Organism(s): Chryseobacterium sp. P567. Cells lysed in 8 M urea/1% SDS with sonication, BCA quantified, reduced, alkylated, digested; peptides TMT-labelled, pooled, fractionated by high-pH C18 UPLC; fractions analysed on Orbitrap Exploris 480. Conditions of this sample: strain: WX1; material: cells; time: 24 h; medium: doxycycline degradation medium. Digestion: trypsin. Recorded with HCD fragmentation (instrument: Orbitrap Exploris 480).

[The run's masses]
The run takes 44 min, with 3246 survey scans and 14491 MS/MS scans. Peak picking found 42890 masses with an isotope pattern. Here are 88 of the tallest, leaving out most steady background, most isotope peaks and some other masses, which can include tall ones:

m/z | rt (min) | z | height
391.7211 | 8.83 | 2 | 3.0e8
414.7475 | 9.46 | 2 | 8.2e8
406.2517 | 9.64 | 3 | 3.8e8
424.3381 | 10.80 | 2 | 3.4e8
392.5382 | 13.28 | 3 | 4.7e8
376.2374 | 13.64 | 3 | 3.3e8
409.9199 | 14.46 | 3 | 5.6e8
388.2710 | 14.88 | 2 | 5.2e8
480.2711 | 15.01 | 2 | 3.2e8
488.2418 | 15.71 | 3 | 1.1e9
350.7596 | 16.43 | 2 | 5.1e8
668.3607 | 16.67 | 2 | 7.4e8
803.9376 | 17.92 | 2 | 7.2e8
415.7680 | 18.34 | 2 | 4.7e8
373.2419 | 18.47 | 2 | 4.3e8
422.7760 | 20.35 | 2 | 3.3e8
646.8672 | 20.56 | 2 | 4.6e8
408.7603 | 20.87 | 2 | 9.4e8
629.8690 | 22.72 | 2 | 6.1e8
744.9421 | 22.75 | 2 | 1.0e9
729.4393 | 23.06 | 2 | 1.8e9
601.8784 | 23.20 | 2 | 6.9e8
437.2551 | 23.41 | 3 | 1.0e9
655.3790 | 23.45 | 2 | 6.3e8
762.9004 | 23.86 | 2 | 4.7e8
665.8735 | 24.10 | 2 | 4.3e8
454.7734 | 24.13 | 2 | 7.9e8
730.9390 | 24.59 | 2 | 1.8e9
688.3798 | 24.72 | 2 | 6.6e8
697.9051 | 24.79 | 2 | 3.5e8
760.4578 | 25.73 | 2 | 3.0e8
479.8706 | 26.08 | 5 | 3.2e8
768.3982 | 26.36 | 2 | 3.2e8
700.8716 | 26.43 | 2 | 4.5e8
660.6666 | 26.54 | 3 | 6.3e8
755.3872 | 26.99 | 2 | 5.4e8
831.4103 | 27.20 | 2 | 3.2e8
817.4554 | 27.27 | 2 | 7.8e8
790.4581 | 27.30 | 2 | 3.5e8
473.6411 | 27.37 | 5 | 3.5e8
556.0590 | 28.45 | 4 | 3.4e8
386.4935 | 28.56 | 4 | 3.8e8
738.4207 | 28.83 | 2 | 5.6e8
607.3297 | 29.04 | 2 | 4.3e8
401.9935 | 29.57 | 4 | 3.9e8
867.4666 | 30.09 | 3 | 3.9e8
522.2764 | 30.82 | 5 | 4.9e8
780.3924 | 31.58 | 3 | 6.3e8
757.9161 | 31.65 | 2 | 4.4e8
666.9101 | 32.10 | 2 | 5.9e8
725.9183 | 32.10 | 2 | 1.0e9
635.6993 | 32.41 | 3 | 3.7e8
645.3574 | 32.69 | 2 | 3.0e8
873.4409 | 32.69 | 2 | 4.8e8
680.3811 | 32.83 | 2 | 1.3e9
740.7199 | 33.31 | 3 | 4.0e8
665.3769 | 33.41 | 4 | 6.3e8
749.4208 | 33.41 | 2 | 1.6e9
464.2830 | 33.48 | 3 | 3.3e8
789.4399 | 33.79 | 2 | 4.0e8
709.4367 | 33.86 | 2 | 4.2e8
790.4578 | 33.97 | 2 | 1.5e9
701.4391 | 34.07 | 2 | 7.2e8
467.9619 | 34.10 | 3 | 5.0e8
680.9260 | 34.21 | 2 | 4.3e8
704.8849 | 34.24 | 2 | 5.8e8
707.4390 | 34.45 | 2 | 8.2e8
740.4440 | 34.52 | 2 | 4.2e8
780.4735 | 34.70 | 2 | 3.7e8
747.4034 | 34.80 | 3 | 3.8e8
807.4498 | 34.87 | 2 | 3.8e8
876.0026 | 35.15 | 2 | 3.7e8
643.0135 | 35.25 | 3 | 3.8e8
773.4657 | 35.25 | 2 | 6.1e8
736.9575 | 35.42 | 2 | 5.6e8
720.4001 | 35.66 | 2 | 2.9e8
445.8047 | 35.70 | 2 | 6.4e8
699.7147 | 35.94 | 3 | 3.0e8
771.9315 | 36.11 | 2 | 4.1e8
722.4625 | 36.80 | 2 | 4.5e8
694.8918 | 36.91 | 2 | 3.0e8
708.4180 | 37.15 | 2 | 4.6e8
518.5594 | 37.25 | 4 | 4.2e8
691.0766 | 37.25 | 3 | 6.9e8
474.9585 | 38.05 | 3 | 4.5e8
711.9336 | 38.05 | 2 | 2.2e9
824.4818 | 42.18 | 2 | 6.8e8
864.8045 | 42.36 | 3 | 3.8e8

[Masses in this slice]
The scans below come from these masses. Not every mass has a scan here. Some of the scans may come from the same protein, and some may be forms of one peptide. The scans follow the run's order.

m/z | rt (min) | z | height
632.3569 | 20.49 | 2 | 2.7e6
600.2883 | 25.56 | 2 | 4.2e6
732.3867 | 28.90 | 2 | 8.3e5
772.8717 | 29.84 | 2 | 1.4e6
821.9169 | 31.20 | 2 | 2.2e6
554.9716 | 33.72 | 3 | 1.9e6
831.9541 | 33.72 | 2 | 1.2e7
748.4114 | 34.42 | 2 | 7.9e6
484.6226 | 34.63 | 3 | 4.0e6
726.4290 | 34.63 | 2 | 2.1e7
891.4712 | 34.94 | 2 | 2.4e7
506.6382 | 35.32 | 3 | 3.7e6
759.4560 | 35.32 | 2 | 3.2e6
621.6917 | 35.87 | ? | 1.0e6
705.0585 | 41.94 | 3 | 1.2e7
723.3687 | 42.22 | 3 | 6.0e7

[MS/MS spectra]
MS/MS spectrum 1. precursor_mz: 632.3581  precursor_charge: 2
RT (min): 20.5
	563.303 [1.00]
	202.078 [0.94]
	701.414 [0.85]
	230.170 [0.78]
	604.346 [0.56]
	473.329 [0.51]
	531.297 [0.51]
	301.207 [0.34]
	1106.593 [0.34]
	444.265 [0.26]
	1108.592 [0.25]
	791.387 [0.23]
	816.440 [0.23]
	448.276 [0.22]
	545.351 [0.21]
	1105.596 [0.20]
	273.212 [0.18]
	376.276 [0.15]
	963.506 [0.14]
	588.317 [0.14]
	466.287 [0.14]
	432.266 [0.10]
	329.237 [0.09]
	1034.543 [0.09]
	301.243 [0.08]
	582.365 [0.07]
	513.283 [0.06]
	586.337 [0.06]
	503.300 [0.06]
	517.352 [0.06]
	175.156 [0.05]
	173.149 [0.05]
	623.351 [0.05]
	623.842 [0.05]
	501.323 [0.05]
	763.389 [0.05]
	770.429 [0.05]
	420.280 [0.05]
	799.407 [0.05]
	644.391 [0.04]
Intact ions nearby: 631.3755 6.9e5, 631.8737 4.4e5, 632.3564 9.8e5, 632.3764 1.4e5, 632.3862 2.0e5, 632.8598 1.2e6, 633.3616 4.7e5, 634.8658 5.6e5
Assignments: 376.276 = y1 +K(+229.16) | 473.329 = y2 +P | 644.391 = y4 +GN | 701.414 = y5 +G | 816.440 = y6 +N(+0.98) | 963.506 = y7 +F | 301.207 = b1 +(+229.16)-A | 448.276 = b2 +F | 563.303 = b3 +N(+0.98) | 791.387 = b6 +GGN | 799.407 = y6-NH3 | 273.212 = a1 | 420.280 = a2 | 763.389 = a6 | 623.351 = prec-H2O^2 | 623.842 = prec-NH3^2 | 230.170 = whole tag
Sequence: (+229.16)-AFN(+0.98)GGNPK(+229.16)
How sure: confident, 99%
From: Glucosidase (EG352_17545, A0A4U8VZU3, Chryseobacterium indologenes)

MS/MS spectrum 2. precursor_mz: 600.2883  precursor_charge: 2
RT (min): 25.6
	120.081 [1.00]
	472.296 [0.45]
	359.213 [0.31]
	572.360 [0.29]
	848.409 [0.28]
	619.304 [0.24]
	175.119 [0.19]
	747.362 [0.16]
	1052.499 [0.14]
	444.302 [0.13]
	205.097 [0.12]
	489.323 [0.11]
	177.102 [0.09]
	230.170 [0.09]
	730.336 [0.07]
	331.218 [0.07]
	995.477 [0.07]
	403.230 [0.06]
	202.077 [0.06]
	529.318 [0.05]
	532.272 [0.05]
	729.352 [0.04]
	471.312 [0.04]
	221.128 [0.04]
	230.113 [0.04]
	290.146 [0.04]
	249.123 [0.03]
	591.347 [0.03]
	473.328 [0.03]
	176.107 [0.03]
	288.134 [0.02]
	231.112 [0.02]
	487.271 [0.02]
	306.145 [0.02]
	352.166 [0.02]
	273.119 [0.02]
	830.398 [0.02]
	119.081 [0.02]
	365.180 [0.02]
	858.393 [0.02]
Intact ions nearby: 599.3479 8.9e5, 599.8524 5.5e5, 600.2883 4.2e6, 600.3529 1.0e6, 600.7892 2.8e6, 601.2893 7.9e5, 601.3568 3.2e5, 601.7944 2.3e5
Assignments: 175.119 = y1 +R | 290.146 = y2 +D | 403.230 = y3 +L | 532.272 = y4 +E | 619.304 = y5 +S | 747.362 = y6 +Q | 848.409 = y7 +T | 995.477 = y8 +F | 1052.499 = y9 +G | 205.097 = b2 +FG | 352.166 = b3 +F | 273.119 = y2-NH3 | 729.352 = y6-H2O | 730.336 = y6-NH3 | 365.180 = y6-H2O^2 | 830.398 = y7-H2O | 177.102 = a2 | 221.128 = int FT-CO | 230.113 = int TQ | 231.112 = int FT-H2O | 249.123 = int FT | 288.134 = int GFT-H2O | 306.145 = int GFT | 120.081 = imm(F)
Sequence: FGFTQSELDR
How sure: confident, 99%
From: Insulinase family protein (EU348_05570, A0A411DK19, Chryseobacterium indologenes)

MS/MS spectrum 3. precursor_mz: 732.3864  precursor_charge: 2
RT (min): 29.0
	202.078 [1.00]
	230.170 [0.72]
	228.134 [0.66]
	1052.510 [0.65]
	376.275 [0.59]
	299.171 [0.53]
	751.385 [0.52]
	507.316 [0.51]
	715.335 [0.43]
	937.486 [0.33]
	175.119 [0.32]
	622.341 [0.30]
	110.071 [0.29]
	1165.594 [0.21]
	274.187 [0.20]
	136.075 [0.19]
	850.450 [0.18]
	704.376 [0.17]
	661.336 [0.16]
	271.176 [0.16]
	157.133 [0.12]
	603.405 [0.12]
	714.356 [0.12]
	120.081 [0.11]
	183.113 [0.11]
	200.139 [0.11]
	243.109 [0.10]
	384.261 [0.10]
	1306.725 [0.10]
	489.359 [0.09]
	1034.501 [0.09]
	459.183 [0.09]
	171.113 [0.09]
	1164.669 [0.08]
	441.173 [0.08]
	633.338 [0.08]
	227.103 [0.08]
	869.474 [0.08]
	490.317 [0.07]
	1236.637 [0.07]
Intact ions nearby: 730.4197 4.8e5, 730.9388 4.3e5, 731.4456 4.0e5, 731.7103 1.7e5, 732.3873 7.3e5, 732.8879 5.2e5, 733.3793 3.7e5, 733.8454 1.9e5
Assignments: 376.275 = y1 +K(+229.16) | 507.316 = y2 +M | 622.341 = y3 +D | 751.385 = y4 +E | 850.450 = y5 +V | 937.486 = y6 +S | 1052.510 = y7 +D | 1165.594 = y8 +I | 1236.637 = y9 +A | 228.134 = b3 +AGV | 299.171 = b4 +A | 1034.501 = y7-H2O | 200.139 = a3 | 271.176 = a4 | 171.113 = int VA | 230.170 = whole tag
Sequence: AGVAIDSVEDMK(+229.16)
How sure: confident, 99%
From: methylmalonyl-CoA mutase (EU348_13470, A0A411DP90, Chryseobacterium indologenes)

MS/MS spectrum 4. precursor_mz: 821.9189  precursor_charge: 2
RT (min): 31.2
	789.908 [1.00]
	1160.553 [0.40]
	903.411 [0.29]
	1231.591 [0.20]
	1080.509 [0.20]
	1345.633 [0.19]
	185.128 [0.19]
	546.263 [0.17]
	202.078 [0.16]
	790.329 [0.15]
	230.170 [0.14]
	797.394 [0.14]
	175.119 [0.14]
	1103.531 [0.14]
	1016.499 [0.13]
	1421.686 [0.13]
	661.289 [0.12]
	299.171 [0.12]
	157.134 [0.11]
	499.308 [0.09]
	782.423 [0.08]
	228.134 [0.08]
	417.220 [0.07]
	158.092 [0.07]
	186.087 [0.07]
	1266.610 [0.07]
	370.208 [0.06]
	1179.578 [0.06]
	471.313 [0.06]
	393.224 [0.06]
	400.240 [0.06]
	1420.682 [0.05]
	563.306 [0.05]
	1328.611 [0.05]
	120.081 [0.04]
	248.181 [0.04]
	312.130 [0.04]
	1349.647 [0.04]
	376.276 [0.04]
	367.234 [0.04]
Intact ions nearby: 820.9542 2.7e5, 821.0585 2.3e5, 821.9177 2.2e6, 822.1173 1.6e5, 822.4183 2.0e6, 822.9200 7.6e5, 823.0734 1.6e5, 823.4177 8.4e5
Assignments: 175.119 = y1 +R | 417.220 = y3 +NQ | 546.263 = y4 +E | 661.289 = y5 +D | 790.329 = y6 +E | 903.411 = y7 +L | 1016.499 = y8 +I | 1103.531 = y9 +S | 1160.553 = y10 +G | 1231.591 = y11 +A | 1345.633 = y12 +N | 185.128 = b2 +LA | 158.092 = y1-NH3 | 1328.611 = y12-NH3 | 157.134 = a2 | 186.087 = int NA | 228.134 = int IN | 299.171 = int AIN | 370.208 = int AINA
Sequence: LAINAGSILEDENQR
How sure: fairly confident, 90%
From: Insulinase family protein (EU348_05570, A0A411DK19, Chryseobacterium indologenes)

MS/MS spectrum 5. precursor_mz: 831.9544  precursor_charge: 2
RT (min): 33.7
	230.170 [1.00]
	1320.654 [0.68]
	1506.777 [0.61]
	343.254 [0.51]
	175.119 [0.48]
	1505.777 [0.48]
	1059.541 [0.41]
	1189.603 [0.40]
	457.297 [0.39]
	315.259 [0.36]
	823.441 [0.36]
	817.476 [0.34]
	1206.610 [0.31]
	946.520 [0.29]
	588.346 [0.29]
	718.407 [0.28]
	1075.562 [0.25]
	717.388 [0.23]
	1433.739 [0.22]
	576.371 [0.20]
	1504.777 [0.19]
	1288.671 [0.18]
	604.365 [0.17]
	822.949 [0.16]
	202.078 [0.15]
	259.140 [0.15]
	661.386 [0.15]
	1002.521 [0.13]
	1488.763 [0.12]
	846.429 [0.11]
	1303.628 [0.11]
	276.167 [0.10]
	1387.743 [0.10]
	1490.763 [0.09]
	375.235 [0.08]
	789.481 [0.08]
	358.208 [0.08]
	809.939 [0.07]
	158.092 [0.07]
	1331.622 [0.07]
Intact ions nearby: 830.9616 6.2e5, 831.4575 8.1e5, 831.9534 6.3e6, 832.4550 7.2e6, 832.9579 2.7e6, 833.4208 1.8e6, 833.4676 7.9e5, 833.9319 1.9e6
Assignments: 175.119 = y1 +R | 276.167 = y2 +T | 375.235 = y3 +V | 588.346 = y5 +NV | 717.388 = y6 +E | 846.429 = y7 +E | 1002.521 = y9 +GV | 1059.541 = y10 +G | 1206.610 = y11 +F | 1320.654 = y12 +N | 343.254 = b1 +(+229.16)-L | 457.297 = b2 +N | 604.365 = b3 +F | 661.386 = b4 +G | 718.407 = b5 +G | 817.476 = b6 +V | 946.520 = b7 +E | 1075.562 = b8 +E | 1189.603 = b9 +N | 1288.671 = b10 +V | 1387.743 = b11 +V | 158.092 = y1-NH3 | 259.140 = y2-NH3 | 358.208 = y3-NH3 | 1303.628 = y12-NH3 | 315.259 = a1 | 576.371 = a3 | 789.481 = a6 | 822.949 = prec-H2O^2 | 823.441 = prec-NH3^2 | 230.170 = whole tag
Sequence: (+229.16)-LNFGGVEENVVTR
How sure: confident, 99%
From: Ketol-acid reductoisomerase (ilvC, A0A1Z3VXM9, Chryseobacterium indologenes)

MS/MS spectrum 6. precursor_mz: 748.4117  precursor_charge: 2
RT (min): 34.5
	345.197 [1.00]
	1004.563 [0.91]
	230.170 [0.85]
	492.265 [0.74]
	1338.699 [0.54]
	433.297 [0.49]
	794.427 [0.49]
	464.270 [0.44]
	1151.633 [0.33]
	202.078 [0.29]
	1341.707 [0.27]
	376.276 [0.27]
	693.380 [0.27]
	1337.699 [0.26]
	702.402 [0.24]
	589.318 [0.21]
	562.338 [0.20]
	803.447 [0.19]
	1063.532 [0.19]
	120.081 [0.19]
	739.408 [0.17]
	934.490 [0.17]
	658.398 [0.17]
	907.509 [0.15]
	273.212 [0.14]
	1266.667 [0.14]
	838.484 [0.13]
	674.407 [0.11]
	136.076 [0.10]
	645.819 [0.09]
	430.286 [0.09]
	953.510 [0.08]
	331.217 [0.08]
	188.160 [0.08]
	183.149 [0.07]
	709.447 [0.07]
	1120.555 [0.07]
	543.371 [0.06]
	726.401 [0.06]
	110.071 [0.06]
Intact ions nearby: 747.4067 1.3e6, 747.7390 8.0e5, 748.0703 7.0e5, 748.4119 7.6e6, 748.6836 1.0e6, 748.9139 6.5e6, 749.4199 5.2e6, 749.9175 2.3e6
Assignments: 376.276 = y1 +K(+229.16) | 433.297 = y2 +G | 562.338 = y3 +E | 693.380 = y4 +M | 794.427 = y5 +T | 907.509 = y6 +I | 1004.563 = y7 +P | 1151.633 = y8 +F | 345.197 = b1 +(+229.16)-D | 492.265 = b2 +F | 589.318 = b3 +P | 702.402 = b4 +I | 803.447 = b5 +T | 934.490 = b6 +M | 1063.532 = b7 +E | 1120.555 = b8 +G | 464.270 = a2 | 674.407 = a4 | 739.408 = prec-H2O^2 | 120.081 = imm(F) | 230.170 = whole tag
Sequence: (+229.16)-DFPITMEGK(+229.16)
How sure: confident, 99%
From: Cyanophycin synthetase (cphA, A0AAD1DVC7, Chryseobacterium indologenes)

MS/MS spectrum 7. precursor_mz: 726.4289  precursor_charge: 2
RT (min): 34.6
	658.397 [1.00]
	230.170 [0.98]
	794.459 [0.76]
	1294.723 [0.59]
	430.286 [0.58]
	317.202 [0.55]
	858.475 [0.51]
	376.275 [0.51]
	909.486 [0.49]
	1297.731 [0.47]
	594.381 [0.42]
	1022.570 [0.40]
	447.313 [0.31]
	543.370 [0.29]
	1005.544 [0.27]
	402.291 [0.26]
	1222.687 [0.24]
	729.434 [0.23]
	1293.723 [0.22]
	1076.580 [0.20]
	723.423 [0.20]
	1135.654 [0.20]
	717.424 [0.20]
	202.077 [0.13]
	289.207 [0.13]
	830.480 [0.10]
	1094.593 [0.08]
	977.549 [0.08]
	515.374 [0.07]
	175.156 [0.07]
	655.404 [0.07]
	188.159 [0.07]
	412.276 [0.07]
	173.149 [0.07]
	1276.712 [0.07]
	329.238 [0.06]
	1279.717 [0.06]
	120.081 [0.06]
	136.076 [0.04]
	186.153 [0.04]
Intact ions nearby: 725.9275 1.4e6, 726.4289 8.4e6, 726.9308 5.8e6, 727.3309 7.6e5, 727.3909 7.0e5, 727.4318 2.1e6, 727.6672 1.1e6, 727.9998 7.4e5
Assignments: 376.275 = y1 +K(+229.16) | 447.313 = y2 +A | 594.381 = y3 +F | 723.423 = y4 +E | 794.459 = y5 +A | 909.486 = y6 +D | 1022.570 = y7 +I | 1135.654 = y8 +I | 317.202 = b1 +(+229.16)-S | 430.286 = b2 +I | 543.370 = b3 +I | 658.397 = b4 +D | 729.434 = b5 +A | 858.475 = b6 +E | 1005.544 = b7 +F | 1076.580 = b8 +A | 412.276 = b2-H2O | 289.207 = a1 | 402.291 = a2 | 515.374 = a3 | 830.480 = a6 | 977.549 = a7 | 717.424 = prec-H2O^2 | 120.081 = imm(F) | 230.170 = whole tag
Sequence: (+229.16)-SIIDAEFAK(+229.16)
How sure: confident, 99%
From: Glucosidase (EG352_17545, A0A4U8VZU3, Chryseobacterium indologenes)

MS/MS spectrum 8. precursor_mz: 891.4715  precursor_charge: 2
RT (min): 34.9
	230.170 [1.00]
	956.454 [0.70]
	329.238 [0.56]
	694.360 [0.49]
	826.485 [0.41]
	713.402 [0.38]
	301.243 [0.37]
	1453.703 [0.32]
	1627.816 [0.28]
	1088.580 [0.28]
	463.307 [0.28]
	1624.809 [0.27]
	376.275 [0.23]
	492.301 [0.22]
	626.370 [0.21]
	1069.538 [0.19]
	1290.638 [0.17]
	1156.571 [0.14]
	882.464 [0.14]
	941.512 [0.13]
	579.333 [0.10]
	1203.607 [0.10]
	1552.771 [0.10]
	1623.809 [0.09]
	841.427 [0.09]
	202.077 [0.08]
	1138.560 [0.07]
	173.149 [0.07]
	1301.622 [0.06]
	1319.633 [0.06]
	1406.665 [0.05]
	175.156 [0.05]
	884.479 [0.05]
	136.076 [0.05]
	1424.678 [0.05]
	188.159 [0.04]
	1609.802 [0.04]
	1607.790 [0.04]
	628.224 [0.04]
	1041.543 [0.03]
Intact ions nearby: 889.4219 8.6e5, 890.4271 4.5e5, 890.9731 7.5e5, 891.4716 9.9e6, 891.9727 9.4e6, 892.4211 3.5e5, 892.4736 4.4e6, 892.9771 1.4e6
Assignments: 376.275 = y1 +K(+229.16) | 463.307 = y2 +S | 626.370 = y3 +Y | 713.402 = y4 +S | 826.485 = y5 +I | 941.512 = y6 +D | 1088.580 = y7 +F | 1203.607 = y8 +D | 1290.638 = y9 +S | 1453.703 = y10 +Y | 329.238 = b1 +(+229.16)-V | 492.301 = b2 +Y | 579.333 = b3 +S | 694.360 = b4 +D | 841.427 = b5 +F | 956.454 = b6 +D | 1069.538 = b7 +I | 1156.571 = b8 +S | 1319.633 = b9 +Y | 1406.665 = b10 +S | 1138.560 = b8-H2O | 1301.622 = b9-H2O | 301.243 = a1 | 1041.543 = a7 | 882.464 = prec-H2O^2 | 136.076 = imm(Y) | 230.170 = whole tag
Sequence: (+229.16)-VYSDFDISYSK(+229.16)
How sure: confident, 99%
From: Uncharacterized protein (EG352_20400, A0A3G5YWW8, Chryseobacterium indologenes)

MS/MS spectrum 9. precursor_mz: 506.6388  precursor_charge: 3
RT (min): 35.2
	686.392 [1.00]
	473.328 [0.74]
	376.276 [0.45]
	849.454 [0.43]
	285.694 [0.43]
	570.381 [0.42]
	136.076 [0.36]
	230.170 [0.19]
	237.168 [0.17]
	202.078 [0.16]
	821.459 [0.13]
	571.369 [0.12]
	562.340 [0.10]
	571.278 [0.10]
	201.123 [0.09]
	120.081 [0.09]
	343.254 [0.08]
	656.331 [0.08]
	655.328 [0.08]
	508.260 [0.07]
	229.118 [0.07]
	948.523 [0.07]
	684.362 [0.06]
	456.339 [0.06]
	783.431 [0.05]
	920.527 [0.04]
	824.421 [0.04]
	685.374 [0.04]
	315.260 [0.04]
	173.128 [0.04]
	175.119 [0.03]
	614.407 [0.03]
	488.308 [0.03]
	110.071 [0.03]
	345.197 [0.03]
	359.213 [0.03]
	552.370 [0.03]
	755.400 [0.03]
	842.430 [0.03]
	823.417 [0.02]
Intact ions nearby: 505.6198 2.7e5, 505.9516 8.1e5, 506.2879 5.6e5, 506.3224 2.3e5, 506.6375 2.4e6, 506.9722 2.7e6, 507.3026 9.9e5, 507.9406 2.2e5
Assignments: 376.276 = y1 +K(+229.16) | 473.328 = y2 +P | 237.168 = y2^2 | 570.381 = y3 +P | 285.694 = y3^2 | 343.254 = b1 +(+229.16)-L | 456.339 = b2 +L | 571.369 = b3 +D | 686.392 = b4 +D | 849.454 = b5 +Y | 948.523 = b6 +V | 552.370 = y3-H2O | 315.260 = a1 | 821.459 = a5 | 920.527 = a6 | 201.123 = int LD-CO | 229.118 = int LD | 136.076 = imm(Y) | 230.170 = whole tag
Sequence: (+229.16)-LLDDYVPPK(+229.16)
How sure: fairly confident, 95%
From: Cupin-like domain-containing protein (EU348_20530, A0A411DSY5, Chryseobacterium indologenes)

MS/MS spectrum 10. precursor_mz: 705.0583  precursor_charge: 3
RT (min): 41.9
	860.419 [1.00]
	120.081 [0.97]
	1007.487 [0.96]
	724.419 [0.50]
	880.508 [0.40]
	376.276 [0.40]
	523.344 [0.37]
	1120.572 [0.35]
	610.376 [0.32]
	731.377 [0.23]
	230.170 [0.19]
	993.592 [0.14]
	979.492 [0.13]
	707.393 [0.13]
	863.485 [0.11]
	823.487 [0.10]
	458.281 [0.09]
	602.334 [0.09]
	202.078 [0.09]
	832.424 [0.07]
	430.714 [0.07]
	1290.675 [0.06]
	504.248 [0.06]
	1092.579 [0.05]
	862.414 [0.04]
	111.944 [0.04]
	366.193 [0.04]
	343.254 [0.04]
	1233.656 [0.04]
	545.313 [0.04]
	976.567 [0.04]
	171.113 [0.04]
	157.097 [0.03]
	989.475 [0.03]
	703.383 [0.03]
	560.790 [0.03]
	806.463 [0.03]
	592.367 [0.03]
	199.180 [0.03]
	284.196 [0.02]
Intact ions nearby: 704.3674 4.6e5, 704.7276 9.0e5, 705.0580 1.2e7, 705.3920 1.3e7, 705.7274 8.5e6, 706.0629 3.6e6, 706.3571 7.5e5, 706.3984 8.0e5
Assignments: 376.276 = y1 +K(+229.16) | 523.344 = y2 +F | 610.376 = y3 +S | 724.419 = y4 +N | 823.487 = y5 +V | 880.508 = y6 +G | 993.592 = y7 +I | 343.254 = b1 +(+229.16)-I | 458.281 = b2 +D | 545.313 = b3 +S | 602.334 = b4 +G | 731.377 = b5 +E | 860.419 = b6 +E | 1007.487 = b7 +F | 1120.572 = b8 +I | 1233.656 = b9 +I | 1290.675 = b10 +G | 592.367 = y3-H2O | 707.393 = y4-NH3 | 806.463 = y5-NH3 | 863.485 = y6-NH3 | 976.567 = y7-NH3 | 989.475 = b7-H2O | 703.383 = a5 | 832.424 = a6 | 979.492 = a7 | 1092.579 = a8 | 157.097 = int GV | 171.113 = int IG | 284.196 = int IIG | 120.081 = imm(F) | 230.170 = whole tag
Sequence: (+229.16)-IDSGEEFIIGVNSFK(+229.16)
How sure: confident, 99%
From: methylmalonyl-CoA mutase (EU348_13470, A0A411DP90, Chryseobacterium indologenes)

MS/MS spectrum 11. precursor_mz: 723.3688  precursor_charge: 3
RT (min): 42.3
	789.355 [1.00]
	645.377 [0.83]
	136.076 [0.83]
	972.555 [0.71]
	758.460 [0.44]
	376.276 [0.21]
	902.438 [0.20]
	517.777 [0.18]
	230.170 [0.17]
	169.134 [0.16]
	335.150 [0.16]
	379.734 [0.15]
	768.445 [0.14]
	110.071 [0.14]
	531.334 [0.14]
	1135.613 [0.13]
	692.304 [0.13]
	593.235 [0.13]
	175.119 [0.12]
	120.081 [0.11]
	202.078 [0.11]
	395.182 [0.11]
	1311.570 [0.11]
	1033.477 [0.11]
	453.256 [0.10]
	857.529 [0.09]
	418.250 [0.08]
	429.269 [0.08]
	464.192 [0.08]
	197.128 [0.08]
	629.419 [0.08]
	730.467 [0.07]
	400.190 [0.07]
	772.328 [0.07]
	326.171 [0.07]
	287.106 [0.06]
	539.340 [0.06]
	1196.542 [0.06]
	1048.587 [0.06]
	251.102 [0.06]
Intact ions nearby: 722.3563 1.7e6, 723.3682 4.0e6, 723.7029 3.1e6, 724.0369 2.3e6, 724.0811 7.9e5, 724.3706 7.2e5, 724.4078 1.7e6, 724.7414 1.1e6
Assignments: 175.119 = y1 +R | 335.150 = y2 +C(+57.02) | 464.192 = y3 +E | 593.235 = y4 +E | 692.304 = y5 +V | 789.355 = y6 +P | 395.182 = y6^2 | 902.438 = y7 +L | 1033.477 = y8 +M | 1196.542 = y9 +Y | 1311.570 = y10 +D | 418.250 = b2 +(+229.16)-ST | 531.334 = b3 +L | 645.377 = b4 +N | 758.460 = b5 +I | 857.529 = b6 +V | 972.555 = b7 +D | 1135.613 = b8 +Y | 772.328 = y6-NH3 | 730.467 = a5 | 169.134 = int PV-CO | 197.128 = int PV | 326.171 = int PVE | 136.076 = imm(Y) | 230.170 = whole tag
Sequence: (+229.16)-STLNIVDYMLPVEEC(+57.02)R
How sure: confident, 99%
From: Uncharacterized protein (EU348_05625, A0A411DK28, Chryseobacterium indologenes)

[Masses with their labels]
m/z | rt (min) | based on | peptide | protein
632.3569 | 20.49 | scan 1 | (+229.16)-AFN(+0.98)GGNPK(+229.16) | Glucosidase (A0A4U8VZU3)
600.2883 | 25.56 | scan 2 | FGFTQSELDR | Insulinase family protein (A0A411DK19)
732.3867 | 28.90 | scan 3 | AGVAIDSVEDMK(+229.16) | methylmalonyl-CoA mutase (A0A411DP90)
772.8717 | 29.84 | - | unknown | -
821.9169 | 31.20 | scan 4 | LAINAGSILEDENQR | Insulinase family protein (A0A411DK19)
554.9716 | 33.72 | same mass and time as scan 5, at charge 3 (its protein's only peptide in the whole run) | (+229.16)-LNFGGVEENVVTR | ilvC (rests on one peptide)
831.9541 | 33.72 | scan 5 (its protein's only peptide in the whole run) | (+229.16)-LNFGGVEENVVTR | ilvC (rests on one peptide)
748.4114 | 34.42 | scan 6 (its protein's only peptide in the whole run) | (+229.16)-DFPITMEGK(+229.16) | cphA (rests on one peptide)
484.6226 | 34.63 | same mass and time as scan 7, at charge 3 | (+229.16)-SIIDAEFAK(+229.16) | Glucosidase (A0A4U8VZU3)
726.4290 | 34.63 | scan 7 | (+229.16)-SIIDAEFAK(+229.16) | Glucosidase (A0A4U8VZU3)
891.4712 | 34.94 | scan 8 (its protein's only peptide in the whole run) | (+229.16)-VYSDFDISYSK(+229.16) | Uncharacterized protein (A0A3G5YWW8) (rests on one peptide)
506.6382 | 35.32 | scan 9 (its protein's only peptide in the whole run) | (+229.16)-LLDDYVPPK(+229.16) | Cupin-like domain-containing protein (A0A411DSY5) (rests on one peptide)
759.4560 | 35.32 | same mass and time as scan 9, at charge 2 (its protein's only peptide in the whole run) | (+229.16)-LLDDYVPPK(+229.16) | Cupin-like domain-containing protein (A0A411DSY5) (rests on one peptide)
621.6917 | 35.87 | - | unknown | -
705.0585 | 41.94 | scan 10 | (+229.16)-IDSGEEFIIGVNSFK(+229.16) | methylmalonyl-CoA mutase (A0A411DP90)
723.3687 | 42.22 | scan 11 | (+229.16)-STLNIVDYMLPVEEC(+57.02)R | Uncharacterized protein (A0A411DK28)

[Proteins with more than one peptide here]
- Scans 1 and 7: 2 peptides of Glucosidase (EG352_17545, A0A4U8VZU3, Chryseobacterium indologenes). These scans cover residues 430-438 and 818-825 of its 872 residues.
- Scans 2 and 4: 2 peptides of Insulinase family protein (EU348_05570, A0A411DK19, Chryseobacterium indologenes). These scans cover residues 56-70 and 371-380 of its 947 residues.
- Scans 3 and 10: 2 peptides of methylmalonyl-CoA mutase (EU348_13470, A0A411DP90, Chryseobacterium indologenes). These scans cover residues 124-135 and 442-456 of its 705 residues.